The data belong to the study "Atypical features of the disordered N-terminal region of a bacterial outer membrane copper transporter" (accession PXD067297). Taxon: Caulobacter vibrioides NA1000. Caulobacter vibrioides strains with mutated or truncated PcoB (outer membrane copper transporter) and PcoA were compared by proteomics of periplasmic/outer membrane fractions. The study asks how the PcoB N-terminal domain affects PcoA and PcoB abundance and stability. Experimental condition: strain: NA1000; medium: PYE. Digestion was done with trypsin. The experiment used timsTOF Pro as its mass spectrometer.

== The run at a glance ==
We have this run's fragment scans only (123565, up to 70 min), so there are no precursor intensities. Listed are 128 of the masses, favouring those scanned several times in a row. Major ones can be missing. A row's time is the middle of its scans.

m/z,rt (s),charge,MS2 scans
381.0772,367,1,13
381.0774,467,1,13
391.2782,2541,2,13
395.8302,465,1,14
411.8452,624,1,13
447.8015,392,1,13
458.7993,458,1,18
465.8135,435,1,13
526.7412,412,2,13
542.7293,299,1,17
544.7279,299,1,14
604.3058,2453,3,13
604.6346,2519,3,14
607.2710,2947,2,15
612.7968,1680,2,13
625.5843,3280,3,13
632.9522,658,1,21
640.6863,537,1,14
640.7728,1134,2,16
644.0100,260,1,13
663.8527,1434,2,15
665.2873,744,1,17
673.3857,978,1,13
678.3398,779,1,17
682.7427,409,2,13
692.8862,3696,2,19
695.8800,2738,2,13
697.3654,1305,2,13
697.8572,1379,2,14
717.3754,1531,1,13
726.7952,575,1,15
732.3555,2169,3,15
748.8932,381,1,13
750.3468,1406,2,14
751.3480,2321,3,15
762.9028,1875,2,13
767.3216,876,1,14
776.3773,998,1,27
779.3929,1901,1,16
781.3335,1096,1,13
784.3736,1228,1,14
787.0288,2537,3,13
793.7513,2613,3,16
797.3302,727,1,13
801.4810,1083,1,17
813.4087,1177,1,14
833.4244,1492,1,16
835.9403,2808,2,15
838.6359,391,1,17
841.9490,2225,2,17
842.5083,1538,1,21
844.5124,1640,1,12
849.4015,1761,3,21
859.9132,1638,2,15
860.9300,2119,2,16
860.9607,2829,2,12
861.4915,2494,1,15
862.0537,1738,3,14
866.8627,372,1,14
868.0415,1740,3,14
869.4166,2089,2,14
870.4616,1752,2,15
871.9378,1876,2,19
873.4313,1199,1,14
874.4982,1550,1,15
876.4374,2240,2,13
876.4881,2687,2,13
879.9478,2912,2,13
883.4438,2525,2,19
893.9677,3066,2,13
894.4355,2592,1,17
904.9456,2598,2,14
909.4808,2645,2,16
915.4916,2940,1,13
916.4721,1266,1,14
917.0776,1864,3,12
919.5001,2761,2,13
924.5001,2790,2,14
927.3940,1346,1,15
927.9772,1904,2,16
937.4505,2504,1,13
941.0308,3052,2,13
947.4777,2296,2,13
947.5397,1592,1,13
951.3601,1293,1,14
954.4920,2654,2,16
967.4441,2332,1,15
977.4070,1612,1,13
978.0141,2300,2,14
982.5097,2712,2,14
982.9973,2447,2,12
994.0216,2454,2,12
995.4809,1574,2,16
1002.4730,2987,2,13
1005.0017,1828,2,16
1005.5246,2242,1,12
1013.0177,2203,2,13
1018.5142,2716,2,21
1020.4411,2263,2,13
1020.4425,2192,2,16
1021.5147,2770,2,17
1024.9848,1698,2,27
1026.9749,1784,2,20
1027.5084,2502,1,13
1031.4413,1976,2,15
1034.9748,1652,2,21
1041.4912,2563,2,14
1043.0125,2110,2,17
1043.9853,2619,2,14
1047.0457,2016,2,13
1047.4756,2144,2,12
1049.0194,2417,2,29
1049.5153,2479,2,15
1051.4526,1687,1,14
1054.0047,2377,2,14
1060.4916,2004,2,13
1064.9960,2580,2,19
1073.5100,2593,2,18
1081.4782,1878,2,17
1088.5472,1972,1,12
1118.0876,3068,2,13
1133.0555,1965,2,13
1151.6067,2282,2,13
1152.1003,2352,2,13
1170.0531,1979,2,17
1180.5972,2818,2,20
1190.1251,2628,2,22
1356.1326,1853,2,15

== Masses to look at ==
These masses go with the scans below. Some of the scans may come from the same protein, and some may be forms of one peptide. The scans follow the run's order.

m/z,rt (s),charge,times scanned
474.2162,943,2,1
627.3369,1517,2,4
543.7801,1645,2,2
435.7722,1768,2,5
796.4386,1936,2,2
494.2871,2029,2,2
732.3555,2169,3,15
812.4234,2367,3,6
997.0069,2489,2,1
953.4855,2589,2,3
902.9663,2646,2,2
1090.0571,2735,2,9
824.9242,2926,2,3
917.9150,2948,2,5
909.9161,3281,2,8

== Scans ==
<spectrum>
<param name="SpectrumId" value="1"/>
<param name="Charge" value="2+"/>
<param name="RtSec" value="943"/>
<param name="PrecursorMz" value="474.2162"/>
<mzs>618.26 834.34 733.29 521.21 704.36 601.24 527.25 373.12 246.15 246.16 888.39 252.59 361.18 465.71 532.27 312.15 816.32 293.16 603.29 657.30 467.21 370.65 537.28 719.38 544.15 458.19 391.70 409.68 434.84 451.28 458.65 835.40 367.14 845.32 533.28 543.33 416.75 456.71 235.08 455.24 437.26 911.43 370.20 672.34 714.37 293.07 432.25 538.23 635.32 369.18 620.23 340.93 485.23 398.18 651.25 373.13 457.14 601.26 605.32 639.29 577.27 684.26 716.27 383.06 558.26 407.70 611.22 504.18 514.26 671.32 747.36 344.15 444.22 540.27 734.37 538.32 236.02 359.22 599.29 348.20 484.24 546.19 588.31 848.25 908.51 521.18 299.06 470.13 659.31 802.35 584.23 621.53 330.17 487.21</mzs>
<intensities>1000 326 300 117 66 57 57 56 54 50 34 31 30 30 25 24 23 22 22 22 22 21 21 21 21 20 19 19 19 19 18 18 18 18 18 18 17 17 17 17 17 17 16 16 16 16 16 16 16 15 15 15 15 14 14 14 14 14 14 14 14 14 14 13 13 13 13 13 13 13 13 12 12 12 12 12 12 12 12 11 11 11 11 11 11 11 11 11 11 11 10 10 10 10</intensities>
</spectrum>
Ranked matches: {"ITDPC(cam)DAR": 0.99}
Identified fragments: y(2) (246.16), y(4)-NH3++ (252.59), b(3) (330.17), y(3)-NH3 (344.15), y(3) (361.18), int DPC(cam) (373.12), y(4) (521.21), y(5)-NH3 (601.24), y(5) (618.26), b(6)-H2O (684.26), y(6)-NH3 (716.27), y(6) (733.29), y(7)-H2O (816.32), y(7) (834.34)

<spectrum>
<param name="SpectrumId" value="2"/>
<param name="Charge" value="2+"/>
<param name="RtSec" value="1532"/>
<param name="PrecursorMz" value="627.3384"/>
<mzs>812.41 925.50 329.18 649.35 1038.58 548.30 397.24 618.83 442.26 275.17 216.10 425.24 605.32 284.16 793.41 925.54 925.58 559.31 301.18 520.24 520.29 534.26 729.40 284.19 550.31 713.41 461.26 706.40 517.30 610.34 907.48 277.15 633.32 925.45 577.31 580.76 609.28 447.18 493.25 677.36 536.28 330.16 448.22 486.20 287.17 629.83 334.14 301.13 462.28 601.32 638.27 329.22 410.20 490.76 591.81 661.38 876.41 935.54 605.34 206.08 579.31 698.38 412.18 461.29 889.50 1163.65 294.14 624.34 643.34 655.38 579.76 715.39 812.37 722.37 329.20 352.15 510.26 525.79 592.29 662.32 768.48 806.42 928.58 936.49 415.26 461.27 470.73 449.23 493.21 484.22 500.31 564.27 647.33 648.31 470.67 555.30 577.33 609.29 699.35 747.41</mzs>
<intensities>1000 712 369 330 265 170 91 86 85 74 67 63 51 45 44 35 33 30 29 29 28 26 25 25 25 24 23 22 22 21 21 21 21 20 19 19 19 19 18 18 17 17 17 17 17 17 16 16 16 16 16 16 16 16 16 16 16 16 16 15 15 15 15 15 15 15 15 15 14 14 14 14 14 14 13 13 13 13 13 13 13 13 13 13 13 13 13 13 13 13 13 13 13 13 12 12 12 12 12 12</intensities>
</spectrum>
Ranked matches: {"TNIIYTSSVAGK": 0.99}
Identified fragments: b(2) (216.10), y(3) (275.17), int IY (277.15), a(3) (301.18), b(3) (329.18), int YTS (352.15), b(4)-NH3 (425.24), b(4) (442.26), y(5) (461.27), y(6) (548.30), a(5) (577.33), b(5) (605.32), precursor-NH3++ (618.83), y(7) (649.35), b(7) (793.41), y(8) (812.41), y(9)-H2O (907.48), y(9) (925.50), y(10) (1038.58)

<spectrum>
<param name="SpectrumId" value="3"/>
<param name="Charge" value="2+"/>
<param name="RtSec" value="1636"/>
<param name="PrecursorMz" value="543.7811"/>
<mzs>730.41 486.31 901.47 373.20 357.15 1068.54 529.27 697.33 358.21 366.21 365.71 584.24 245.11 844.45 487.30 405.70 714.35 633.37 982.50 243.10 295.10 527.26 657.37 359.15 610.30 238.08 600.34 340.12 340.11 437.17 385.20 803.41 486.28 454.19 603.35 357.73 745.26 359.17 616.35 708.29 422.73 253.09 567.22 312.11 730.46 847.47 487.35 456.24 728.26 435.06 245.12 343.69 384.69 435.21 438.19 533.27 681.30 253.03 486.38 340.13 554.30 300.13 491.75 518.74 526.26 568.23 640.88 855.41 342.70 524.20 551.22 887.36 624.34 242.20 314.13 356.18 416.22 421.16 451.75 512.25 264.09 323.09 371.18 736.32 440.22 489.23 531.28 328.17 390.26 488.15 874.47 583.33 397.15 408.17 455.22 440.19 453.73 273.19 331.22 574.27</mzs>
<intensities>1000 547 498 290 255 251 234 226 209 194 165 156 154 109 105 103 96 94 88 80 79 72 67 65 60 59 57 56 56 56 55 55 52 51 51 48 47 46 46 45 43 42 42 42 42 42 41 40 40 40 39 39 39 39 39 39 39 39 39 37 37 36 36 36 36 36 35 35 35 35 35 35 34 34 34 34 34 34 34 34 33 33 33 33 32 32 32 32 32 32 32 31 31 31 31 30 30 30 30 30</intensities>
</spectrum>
Ranked matches: {"NAGNPFLKPE": 0.99}
Identified fragments: b(3) (243.10), y(2) (245.11), b(4)-NH3 (340.12), y(3)-NH3 (356.18), b(4) (357.15), int PFL (358.21), int NPF (359.17), y(6)++ (365.71), y(3) (373.20), y(7)++ (422.73), b(5)-NH3 (437.17), b(5) (454.19), y(4) (486.28), int PFLK (486.31), b(6)-NH3 (584.24), y(5) (633.37), b(7)-NH3 (697.33), b(7) (714.35), y(6) (730.41), y(7) (844.45), y(8) (901.47)

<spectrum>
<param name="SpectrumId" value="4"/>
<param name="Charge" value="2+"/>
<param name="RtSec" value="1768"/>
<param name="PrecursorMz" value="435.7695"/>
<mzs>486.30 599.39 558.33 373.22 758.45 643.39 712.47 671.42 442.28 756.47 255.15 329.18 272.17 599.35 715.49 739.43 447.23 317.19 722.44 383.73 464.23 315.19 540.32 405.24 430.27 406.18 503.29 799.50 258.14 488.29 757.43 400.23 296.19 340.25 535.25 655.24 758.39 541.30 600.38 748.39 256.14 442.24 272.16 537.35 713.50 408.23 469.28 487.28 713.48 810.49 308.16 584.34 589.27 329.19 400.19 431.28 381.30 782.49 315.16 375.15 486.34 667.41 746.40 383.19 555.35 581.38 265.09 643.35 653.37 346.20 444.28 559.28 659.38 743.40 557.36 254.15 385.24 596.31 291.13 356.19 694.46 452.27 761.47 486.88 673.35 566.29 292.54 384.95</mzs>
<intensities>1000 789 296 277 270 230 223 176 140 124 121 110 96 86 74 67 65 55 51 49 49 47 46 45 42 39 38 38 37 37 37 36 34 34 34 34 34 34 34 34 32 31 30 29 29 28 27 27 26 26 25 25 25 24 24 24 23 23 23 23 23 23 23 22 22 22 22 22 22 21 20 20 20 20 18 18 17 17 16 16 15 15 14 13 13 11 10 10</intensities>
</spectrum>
Ranked matches: {"ASLIITPR": 0.99}
Identified fragments: b(3)-H2O (254.15), y(2)-NH3 (255.15), b(3) (272.16), y(2) (272.17), y(3)-NH3 (356.19), y(3) (373.22), b(4) (385.24), y(4)-NH3 (469.28), y(4) (486.30), y(5)-H2O (581.38), y(6)-H2O (694.46), y(6) (712.47), y(7)-NH3 (782.49), y(7) (799.50)

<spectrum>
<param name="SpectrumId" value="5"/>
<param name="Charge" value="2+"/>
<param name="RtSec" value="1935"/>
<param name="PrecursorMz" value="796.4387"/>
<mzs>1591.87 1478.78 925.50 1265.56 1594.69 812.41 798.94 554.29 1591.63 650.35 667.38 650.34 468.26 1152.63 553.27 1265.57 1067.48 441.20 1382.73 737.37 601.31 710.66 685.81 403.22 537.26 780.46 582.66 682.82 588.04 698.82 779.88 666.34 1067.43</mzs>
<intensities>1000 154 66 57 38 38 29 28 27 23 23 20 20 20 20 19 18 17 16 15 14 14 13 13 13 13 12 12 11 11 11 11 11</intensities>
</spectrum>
Against scan 2, the neutral mass is about 338.20 Da heavier. Shared peaks include that scan's y(8) and y(9). Shifted by that mass: that scan's b(2) to 554.29 (b(6) here), b(3) to 667.38 (b(7) here), b(4) to 780.46 (b(8) here).
Ranked matches: {"IPAGTNIIYTSSVAGK": 0.90}
Identified fragments: b(6)-NH3 (537.26), b(6) (554.29), b(7)-NH3 (650.35), b(7) (667.38), b(8) (780.46), y(8) (812.41), y(9) (925.50), y(11) (1152.63), y(15) (1478.78), precursor (1591.87)

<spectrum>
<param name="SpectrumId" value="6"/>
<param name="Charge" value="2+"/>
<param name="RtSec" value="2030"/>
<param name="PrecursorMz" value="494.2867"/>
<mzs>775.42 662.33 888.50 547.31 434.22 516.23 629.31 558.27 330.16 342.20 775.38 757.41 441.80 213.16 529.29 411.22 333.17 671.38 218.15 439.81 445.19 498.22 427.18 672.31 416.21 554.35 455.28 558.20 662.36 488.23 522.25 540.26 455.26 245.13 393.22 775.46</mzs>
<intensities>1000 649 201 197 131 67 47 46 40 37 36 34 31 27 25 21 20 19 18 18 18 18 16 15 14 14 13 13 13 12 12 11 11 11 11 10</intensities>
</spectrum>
Ranked matches: {"VLIN(deam)LTDAK": 0.99}
Identified fragments: b(2) (213.16), y(2) (218.15), int N(deam)LT (330.16), y(3) (333.17), int LIN(deam) (342.20), y(4)-H2O (416.21), y(4) (434.22), int LIN(deam)L (455.28), y(5)-H2O (529.29), y(5) (547.31), b(5) (554.35), y(6) (662.33), y(7)-H2O (757.41), y(7) (775.42), y(8) (888.50)

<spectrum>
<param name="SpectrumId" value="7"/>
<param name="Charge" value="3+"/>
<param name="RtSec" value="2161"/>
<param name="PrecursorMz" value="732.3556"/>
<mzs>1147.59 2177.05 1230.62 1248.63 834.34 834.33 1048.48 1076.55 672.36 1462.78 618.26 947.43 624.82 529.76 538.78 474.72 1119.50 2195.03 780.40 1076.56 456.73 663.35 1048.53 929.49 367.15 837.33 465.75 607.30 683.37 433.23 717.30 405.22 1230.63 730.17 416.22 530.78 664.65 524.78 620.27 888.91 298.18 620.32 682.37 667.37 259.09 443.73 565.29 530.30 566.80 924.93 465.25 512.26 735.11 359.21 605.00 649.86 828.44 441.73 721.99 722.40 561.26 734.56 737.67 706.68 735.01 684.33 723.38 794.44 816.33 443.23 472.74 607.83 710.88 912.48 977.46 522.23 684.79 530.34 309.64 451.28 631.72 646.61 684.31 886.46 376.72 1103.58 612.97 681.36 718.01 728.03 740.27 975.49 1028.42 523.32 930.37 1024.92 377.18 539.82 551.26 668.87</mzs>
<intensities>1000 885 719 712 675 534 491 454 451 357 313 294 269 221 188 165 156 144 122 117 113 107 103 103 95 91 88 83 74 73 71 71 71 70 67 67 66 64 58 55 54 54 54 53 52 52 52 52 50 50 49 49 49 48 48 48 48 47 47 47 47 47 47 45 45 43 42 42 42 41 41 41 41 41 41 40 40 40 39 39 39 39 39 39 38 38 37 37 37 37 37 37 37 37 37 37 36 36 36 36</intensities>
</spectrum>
Ranked matches: {"TFRPPTQTFATITDPC(cam)DAR": 0.99}
Identified fragments: y(5)++ (309.64), y(6)++ (367.15), int QTF (377.18), b(3) (405.22), b(8)-NH3++ (456.73), b(8)++ (465.25), b(9)-H2O++ (529.76), b(9)++ (538.78), y(10)-H2O++ (551.26), b(10)-H2O++ (565.29), y(5) (618.26), b(11)++ (624.82), b(12)-H2O++ (672.36), b(12)++ (681.36), b(6)-H2O (682.37), y(12)++ (684.31), b(13)-NH3++ (723.38), b(14)-H2O++ (780.40), y(7)-H2O (816.33), b(7) (828.44), y(7) (834.34), b(8) (929.49), y(8) (947.43), y(9) (1048.48), b(9) (1076.55), y(10) (1119.50), b(10) (1147.59), b(11)-H2O (1230.63), b(11) (1248.63), b(13) (1462.78)

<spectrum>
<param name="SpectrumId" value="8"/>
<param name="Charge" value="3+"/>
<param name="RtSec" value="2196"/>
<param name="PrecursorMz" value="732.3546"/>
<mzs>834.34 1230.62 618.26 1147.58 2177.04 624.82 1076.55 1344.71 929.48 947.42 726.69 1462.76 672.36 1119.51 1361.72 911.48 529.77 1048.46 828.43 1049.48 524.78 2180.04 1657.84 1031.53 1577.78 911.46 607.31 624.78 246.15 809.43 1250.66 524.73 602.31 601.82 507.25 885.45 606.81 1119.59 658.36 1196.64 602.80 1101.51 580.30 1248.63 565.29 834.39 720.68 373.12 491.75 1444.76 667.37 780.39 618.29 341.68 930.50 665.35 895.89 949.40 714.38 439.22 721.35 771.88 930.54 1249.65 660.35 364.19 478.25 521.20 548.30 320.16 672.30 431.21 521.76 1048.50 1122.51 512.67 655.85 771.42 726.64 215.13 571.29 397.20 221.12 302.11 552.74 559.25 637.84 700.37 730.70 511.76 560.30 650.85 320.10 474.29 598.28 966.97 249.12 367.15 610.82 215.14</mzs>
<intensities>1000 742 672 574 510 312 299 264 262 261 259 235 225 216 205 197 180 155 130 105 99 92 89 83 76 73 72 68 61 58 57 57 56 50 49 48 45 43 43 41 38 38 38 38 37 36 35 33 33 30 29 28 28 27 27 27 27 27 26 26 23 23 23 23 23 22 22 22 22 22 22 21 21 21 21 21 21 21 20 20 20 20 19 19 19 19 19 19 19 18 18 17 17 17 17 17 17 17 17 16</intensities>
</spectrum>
The same precursor as scan 7. Recurring here: that scan's b(11)++, b(13), y(5), y(6)++, y(7), y(8), y(9) and y(10).
Ranked matches: {"TFRPPTQTFATITDPC(cam)DAR": 0.99}
Identified fragments: int TI (215.14), y(2) (246.15), b(2) (249.12), int TFA (320.16), b(6)-H2O++ (341.68), y(6)++ (367.15), int DPC(cam) (373.12), y(4) (521.20), y(9)++ (524.73), b(9)-H2O++ (529.77), b(10)-H2O++ (565.29), y(5) (618.26), y(11)-H2O++ (624.78), b(11)++ (624.82), b(12)-H2O++ (672.36), b(6) (700.37), precursor-NH3+++ (726.69), b(14)-H2O++ (780.39), b(7) (828.43), y(7) (834.34), b(8)-H2O (911.48), b(8) (929.48), y(8) (947.42), y(9) (1048.46), b(9) (1076.55), y(10)-H2O (1101.51), y(10) (1119.51), a(10) (1119.59), b(10) (1147.58), b(11)-H2O (1230.62), b(11) (1248.63), b(12)-NH3 (1344.71), b(12) (1361.72), b(13)-H2O (1444.76), b(13) (1462.76), b(14) (1577.78), b(15)-NH3 (1657.84)

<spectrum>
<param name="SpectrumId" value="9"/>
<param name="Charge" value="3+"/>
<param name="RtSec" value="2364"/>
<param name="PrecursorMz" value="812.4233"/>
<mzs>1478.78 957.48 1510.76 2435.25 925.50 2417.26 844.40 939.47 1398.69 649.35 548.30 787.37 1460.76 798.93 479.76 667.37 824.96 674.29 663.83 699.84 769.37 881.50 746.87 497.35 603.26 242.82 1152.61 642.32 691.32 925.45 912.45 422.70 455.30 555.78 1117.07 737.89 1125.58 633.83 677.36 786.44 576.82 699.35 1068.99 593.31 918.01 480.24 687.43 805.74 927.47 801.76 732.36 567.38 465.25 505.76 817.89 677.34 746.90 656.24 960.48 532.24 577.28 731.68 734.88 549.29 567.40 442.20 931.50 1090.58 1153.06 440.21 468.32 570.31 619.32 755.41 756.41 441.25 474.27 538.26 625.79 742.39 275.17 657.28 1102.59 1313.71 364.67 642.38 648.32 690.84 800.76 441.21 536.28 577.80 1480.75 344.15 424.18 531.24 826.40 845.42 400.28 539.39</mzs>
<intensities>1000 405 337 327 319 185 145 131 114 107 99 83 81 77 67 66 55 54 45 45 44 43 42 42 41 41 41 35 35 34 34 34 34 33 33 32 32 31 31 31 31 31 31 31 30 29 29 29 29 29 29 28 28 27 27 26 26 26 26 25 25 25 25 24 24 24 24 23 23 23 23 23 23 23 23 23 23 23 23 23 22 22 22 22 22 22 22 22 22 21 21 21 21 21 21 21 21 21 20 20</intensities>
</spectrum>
Compared with scan 5, the neutral mass is about 843.39 Da heavier. The peaks in common include that scan's y(9), y(11) and y(15). Moved by the same mass: scan 5's b(7) to 1510.76 (b(15) here).
Ranked matches: {"EKNC(cam)AALGIPAGTNIIYTSSVAGK": 0.99}
Identified fragments: y(3) (275.17), b(8)++ (422.70), int PAGTN (441.21), y(6) (548.30), y(11)++ (576.82), b(5) (603.26), b(13)++ (642.32), y(7) (649.35), b(6) (674.29), b(14)-NH3++ (690.84), b(14)++ (699.35), b(15)-H2O++ (746.87), b(7)-H2O (769.37), b(7) (787.37), y(17)++ (824.96), b(8)-H2O (826.40), b(8) (844.40), y(18)++ (881.50), y(9) (925.50), b(9)-H2O (939.47), b(9) (957.48), b(11) (1125.58), y(11) (1152.61), y(15)-H2O (1460.76), y(15) (1478.78), b(15) (1510.76), precursor (2435.25)

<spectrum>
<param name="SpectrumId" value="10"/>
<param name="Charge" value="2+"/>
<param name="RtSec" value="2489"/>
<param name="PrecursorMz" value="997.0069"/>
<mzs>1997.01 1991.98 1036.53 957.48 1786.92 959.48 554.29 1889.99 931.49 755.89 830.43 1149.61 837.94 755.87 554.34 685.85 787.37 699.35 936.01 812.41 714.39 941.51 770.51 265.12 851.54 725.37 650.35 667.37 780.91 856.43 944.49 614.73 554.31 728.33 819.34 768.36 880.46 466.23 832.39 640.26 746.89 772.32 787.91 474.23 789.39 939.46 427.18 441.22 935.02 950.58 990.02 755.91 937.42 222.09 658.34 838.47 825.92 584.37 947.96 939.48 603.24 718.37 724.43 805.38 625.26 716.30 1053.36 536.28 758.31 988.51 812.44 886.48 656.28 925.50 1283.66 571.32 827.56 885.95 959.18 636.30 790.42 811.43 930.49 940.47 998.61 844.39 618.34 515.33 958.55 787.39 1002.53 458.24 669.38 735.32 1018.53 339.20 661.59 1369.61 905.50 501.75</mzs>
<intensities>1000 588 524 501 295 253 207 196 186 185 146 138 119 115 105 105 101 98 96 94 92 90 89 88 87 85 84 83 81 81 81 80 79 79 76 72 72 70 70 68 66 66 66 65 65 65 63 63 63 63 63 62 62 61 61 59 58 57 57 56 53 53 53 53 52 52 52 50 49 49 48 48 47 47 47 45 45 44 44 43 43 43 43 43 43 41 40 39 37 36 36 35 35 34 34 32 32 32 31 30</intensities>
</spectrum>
Relative to scan 9, the neutral mass is about 442.25 Da lighter. The peaks in common include that scan's b(7), b(8), b(9) and b(14)++. Moved by the same mass: scan 9's y(15) to 1036.53 (y(10) here).
Ranked matches: {"EKNC(cam)AALGIPAGTNIIYTS": 0.99}
Identified fragments: int GIPA (339.20), b(11)-H2O++ (554.29), b(6)-H2O (656.28), b(14)++ (699.35), b(15)-H2O++ (746.89), b(15)++ (755.89), b(7) (787.37), y(7) (811.43), b(16)++ (812.44), b(8) (844.39), y(9) (939.48), b(9)-NH3 (940.47), b(18)++ (944.49), b(9) (957.48), precursor-NH3++ (988.51), y(10)-H2O (1018.53), y(10) (1036.53), y(11) (1149.61), b(13) (1283.66), b(17) (1786.92)

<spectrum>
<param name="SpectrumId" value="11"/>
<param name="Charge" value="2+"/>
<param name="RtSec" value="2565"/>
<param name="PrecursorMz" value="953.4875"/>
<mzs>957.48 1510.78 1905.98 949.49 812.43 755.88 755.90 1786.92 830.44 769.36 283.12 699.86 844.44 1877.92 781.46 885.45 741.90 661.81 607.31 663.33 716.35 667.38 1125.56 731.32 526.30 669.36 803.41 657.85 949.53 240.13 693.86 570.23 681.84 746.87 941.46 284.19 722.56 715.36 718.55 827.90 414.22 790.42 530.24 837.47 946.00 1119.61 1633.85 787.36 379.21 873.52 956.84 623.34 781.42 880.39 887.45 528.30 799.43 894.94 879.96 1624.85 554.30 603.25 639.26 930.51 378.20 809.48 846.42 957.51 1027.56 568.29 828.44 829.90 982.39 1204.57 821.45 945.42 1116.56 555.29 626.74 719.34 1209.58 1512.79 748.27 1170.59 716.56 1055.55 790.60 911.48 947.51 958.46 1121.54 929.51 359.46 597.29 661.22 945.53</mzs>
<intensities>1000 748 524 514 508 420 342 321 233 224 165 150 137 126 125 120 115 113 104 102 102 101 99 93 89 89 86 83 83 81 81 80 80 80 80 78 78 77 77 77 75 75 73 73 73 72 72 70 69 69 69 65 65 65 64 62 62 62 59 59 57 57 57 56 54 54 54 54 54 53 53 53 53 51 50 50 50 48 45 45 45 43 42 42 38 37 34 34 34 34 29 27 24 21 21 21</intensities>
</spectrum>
Relative to scan 10, the neutral mass is about 87.04 Da lighter. Recurring here: that scan's b(7), b(9), b(15)++, b(16)++ and b(17). Shifted by that mass: that scan's y(10) to 949.49 (y(9) here).
Ranked matches: {"EKNC(cam)AALGIPAGTNIIYT": 0.70}
Identified fragments: b(2)-H2O (240.13), y(2) (283.12), y(3)-H2O (378.20), b(5) (603.25), y(5) (623.34), b(15)-H2O++ (746.87), b(15)++ (755.88), b(7)-H2O (769.36), y(7) (781.42), b(7) (787.36), b(16)-H2O++ (803.41), b(16)++ (812.43), y(17)-H2O++ (879.96), b(17)-NH3++ (885.45), y(9) (949.49), b(9) (957.48), y(11) (1119.61), b(11) (1125.56), b(15) (1510.78), b(17) (1786.92), precursor (1905.98)

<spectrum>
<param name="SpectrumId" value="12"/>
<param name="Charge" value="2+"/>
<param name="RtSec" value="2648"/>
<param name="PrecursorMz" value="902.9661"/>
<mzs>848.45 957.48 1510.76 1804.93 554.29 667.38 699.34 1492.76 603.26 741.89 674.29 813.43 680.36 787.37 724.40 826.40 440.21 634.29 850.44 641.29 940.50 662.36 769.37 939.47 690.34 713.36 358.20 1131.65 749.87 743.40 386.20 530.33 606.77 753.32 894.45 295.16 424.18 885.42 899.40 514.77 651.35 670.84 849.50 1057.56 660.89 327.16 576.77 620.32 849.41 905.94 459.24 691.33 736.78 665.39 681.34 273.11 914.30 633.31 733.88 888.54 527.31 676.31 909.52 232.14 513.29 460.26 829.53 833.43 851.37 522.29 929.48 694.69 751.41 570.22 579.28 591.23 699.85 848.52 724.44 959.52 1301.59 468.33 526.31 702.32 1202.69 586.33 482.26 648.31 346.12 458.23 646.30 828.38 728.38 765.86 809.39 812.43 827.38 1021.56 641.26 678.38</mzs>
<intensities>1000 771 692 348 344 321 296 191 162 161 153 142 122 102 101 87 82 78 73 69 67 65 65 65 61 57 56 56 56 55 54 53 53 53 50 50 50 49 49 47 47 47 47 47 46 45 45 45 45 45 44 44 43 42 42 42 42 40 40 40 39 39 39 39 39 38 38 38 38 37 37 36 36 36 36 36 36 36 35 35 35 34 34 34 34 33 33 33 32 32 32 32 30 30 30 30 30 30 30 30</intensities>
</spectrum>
Relative to scan 10, the neutral mass is about 188.08 Da lighter. Recurring here: that scan's b(7), b(9), b(14)++ and b(16)++. Shifted by that mass: that scan's y(9) to 751.41 (y(7) here), y(10) to 848.45 (y(8) here).
Ranked matches: {"EKNC(cam)AALGIPAGTNIIY": 0.99}
Identified fragments: y(2) (295.16), int NC(cam)A (346.12), int GTNI (386.20), y(4) (522.29), b(11)-H2O++ (554.29), b(5) (603.26), b(13)-H2O++ (633.31), y(6)-H2O (662.36), b(6) (674.29), y(6) (680.36), b(14)-H2O++ (690.34), b(14)++ (699.34), y(7) (751.41), b(7)-H2O (769.37), b(7) (787.37), b(16)++ (812.43), b(8)-H2O (826.40), b(8)-NH3 (827.38), b(8)-NH3 iso1 (828.38), y(8) (848.45), precursor-NH3++ (894.45), a(9) (929.48), b(9)-H2O (939.47), b(9) (957.48), y(11) (1131.65), b(15)-H2O (1492.76), b(15) (1510.76)

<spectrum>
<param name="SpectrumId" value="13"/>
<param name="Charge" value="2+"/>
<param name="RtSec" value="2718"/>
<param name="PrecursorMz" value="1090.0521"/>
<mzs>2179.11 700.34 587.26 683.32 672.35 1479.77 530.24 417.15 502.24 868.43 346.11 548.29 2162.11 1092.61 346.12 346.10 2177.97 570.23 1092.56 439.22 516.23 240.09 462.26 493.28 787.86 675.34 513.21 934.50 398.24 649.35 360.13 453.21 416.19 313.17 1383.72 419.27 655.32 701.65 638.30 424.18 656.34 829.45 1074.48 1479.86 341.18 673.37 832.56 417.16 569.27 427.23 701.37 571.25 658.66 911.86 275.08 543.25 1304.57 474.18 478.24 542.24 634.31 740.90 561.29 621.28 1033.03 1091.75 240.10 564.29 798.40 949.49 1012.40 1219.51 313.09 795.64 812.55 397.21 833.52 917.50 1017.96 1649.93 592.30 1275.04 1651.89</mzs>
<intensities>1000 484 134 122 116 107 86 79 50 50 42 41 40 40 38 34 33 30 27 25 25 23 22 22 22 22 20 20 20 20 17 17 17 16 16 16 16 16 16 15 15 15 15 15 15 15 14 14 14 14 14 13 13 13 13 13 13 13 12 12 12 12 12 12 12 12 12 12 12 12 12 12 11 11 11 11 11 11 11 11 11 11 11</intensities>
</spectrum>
Ranked matches: no confident match

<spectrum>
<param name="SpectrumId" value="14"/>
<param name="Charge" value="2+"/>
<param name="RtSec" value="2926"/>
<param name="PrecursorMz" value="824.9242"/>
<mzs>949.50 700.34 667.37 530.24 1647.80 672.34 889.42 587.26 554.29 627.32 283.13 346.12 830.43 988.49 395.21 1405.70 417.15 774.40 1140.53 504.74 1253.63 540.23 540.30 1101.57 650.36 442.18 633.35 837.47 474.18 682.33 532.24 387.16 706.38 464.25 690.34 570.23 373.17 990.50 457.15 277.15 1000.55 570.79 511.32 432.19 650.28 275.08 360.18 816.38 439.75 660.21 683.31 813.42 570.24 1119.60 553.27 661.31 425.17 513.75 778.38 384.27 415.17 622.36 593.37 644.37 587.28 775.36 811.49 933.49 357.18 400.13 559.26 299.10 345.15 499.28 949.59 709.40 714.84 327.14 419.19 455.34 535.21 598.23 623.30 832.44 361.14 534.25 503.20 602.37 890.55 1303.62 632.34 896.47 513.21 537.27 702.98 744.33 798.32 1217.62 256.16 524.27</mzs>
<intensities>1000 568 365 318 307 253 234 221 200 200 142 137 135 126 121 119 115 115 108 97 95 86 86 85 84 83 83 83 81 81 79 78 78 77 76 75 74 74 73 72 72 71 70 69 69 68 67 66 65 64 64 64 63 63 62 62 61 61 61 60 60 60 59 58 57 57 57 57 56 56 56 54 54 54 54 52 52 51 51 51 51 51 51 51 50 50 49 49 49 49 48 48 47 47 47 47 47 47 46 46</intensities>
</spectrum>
Ranked matches: {"NC(cam)AALGIPAGTNIIYT": 0.99}
Identified fragments: int AAL (256.16), b(2) (275.08), y(2) (283.13), b(3) (346.12), b(4)-NH3 (400.13), b(4) (417.15), b(5)-NH3 (513.21), b(5) (530.24), int PAGTNI (554.29), a(6) (559.26), b(6)-NH3 (570.23), b(6) (587.26), b(7)-H2O (682.33), b(7)-NH3 (683.31), b(7) (700.34), y(6)-H2O (706.38), y(9) (949.50), y(11) (1119.60), b(13) (1253.63)

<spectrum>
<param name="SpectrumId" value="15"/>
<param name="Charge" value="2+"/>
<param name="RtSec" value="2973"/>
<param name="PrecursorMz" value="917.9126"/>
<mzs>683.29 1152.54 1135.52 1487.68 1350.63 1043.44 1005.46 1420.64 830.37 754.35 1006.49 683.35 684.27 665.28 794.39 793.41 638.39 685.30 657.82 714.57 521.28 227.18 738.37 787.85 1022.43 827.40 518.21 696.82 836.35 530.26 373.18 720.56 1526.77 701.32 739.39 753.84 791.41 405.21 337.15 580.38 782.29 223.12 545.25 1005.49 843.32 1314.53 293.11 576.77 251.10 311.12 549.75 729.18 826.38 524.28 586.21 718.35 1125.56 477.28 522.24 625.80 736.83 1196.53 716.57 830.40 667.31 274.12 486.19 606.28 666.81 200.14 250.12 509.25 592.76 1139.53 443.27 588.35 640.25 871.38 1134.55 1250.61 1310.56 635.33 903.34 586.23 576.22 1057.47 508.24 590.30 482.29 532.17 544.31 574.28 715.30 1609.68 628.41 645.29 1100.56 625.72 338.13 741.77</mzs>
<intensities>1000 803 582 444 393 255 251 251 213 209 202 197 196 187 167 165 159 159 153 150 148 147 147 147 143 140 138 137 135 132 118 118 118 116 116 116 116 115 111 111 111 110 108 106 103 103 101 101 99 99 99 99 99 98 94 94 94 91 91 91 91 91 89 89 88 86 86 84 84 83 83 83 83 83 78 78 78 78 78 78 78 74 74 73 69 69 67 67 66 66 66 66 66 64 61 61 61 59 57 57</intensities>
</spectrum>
Ranked matches: {"ILFM(ox)NTGPDFPTSSYE": 0.99}
Identified fragments: b(2) (227.18), y(2)-H2O (293.11), int SSY (338.13), b(4) (521.28), int LFM(ox)N (522.24), y(5) (586.23), b(5) (635.33), int PDFPTS (645.29), y(6)-H2O (665.28), y(6) (683.29), b(6)-H2O (718.35), b(7) (793.41), y(7) (830.37), b(9) (1005.46), b(10)-H2O (1134.55), b(10)-NH3 (1135.52), b(10) (1152.54), y(12) (1314.53), b(12) (1350.63), b(13)-NH3 (1420.64)

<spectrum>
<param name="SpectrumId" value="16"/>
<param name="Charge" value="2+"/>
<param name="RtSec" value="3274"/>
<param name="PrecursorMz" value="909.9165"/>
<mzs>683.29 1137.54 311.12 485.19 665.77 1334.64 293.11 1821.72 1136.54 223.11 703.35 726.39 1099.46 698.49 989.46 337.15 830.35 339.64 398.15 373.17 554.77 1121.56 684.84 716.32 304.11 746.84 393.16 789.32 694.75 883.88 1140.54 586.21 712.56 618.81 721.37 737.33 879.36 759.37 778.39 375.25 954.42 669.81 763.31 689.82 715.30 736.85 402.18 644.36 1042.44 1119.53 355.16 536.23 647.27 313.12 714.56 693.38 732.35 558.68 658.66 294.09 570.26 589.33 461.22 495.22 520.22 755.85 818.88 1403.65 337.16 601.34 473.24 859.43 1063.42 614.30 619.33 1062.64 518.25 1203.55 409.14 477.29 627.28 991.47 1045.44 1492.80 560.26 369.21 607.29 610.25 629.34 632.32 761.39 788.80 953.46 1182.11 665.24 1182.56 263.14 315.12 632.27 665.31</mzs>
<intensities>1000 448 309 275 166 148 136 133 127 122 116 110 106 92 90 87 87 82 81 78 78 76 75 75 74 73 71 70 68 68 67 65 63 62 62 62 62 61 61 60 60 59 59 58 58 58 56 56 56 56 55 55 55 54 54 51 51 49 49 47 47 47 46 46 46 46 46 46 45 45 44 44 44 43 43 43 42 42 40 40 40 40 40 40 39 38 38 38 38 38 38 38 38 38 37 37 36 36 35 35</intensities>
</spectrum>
Relative to scan 15, this peptide measures about 15.99 Da lighter. Recurring here: scan 15's y(6) and y(7). Moved by the same mass: scan 15's b(5) to 619.33, b(9) to 989.46, b(10) to 1136.54, b(12) to 1334.64.
Ranked matches: {"ILFMNTGPDFPTSSYE": 0.99}
Identified fragments: y(2)-H2O (293.11), y(2) (311.12), int PTSS (373.17), int FMN (393.16), y(3) (398.15), y(4) (485.19), int PTSSY (536.23), b(5) (619.33), y(6) (683.29), b(6)-NH3 (703.35), b(7)-H2O (759.37), y(7) (830.35), b(9) (989.46), y(9) (1042.44), y(10) (1099.46), b(10)-NH3 (1119.53), b(10) (1136.54), b(12) (1334.64), b(13)-H2O (1403.65)

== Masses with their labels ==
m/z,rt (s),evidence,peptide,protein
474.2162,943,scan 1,ITDPC(cam)DAR,chvT
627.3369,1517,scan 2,TNIIYTSSVAGK,chvT
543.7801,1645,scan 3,NAGNPFLKPE,chvT
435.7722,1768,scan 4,ASLIITPR,chvT
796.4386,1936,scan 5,IPAGTNIIYTSSVAGK,chvT
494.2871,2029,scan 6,VLIN(deam)LTDAK,chvT
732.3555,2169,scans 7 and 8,TFRPPTQTFATITDPC(cam)DAR,chvT
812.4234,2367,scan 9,EKNC(cam)AALGIPAGTNIIYTSSVAGK,chvT
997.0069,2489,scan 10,EKNC(cam)AALGIPAGTNIIYTS,chvT
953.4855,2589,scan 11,EKNC(cam)AALGIPAGTNIIYT (uncertain),"chvT, if the peptide is right"
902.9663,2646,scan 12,EKNC(cam)AALGIPAGTNIIY,chvT
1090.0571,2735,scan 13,no label,-
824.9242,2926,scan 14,NC(cam)AALGIPAGTNIIYT,chvT
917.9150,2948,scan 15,ILFM(ox)NTGPDFPTSSYE,chvT
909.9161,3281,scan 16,ILFMNTGPDFPTSSYE,chvT

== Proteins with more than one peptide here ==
- Scans 1, 2, 3, 4, 5, 6, 7, 8, 9, 10, 12, 14, 15 and 16: 12 peptides of TonB-dependent outer membrane receptor ChvT (chvT, A0A0H3CCA6). These scans cover residues 676-691, 763-790, 796-829 and 836-843 of its 1093 residues. Scan 11 may belong here too.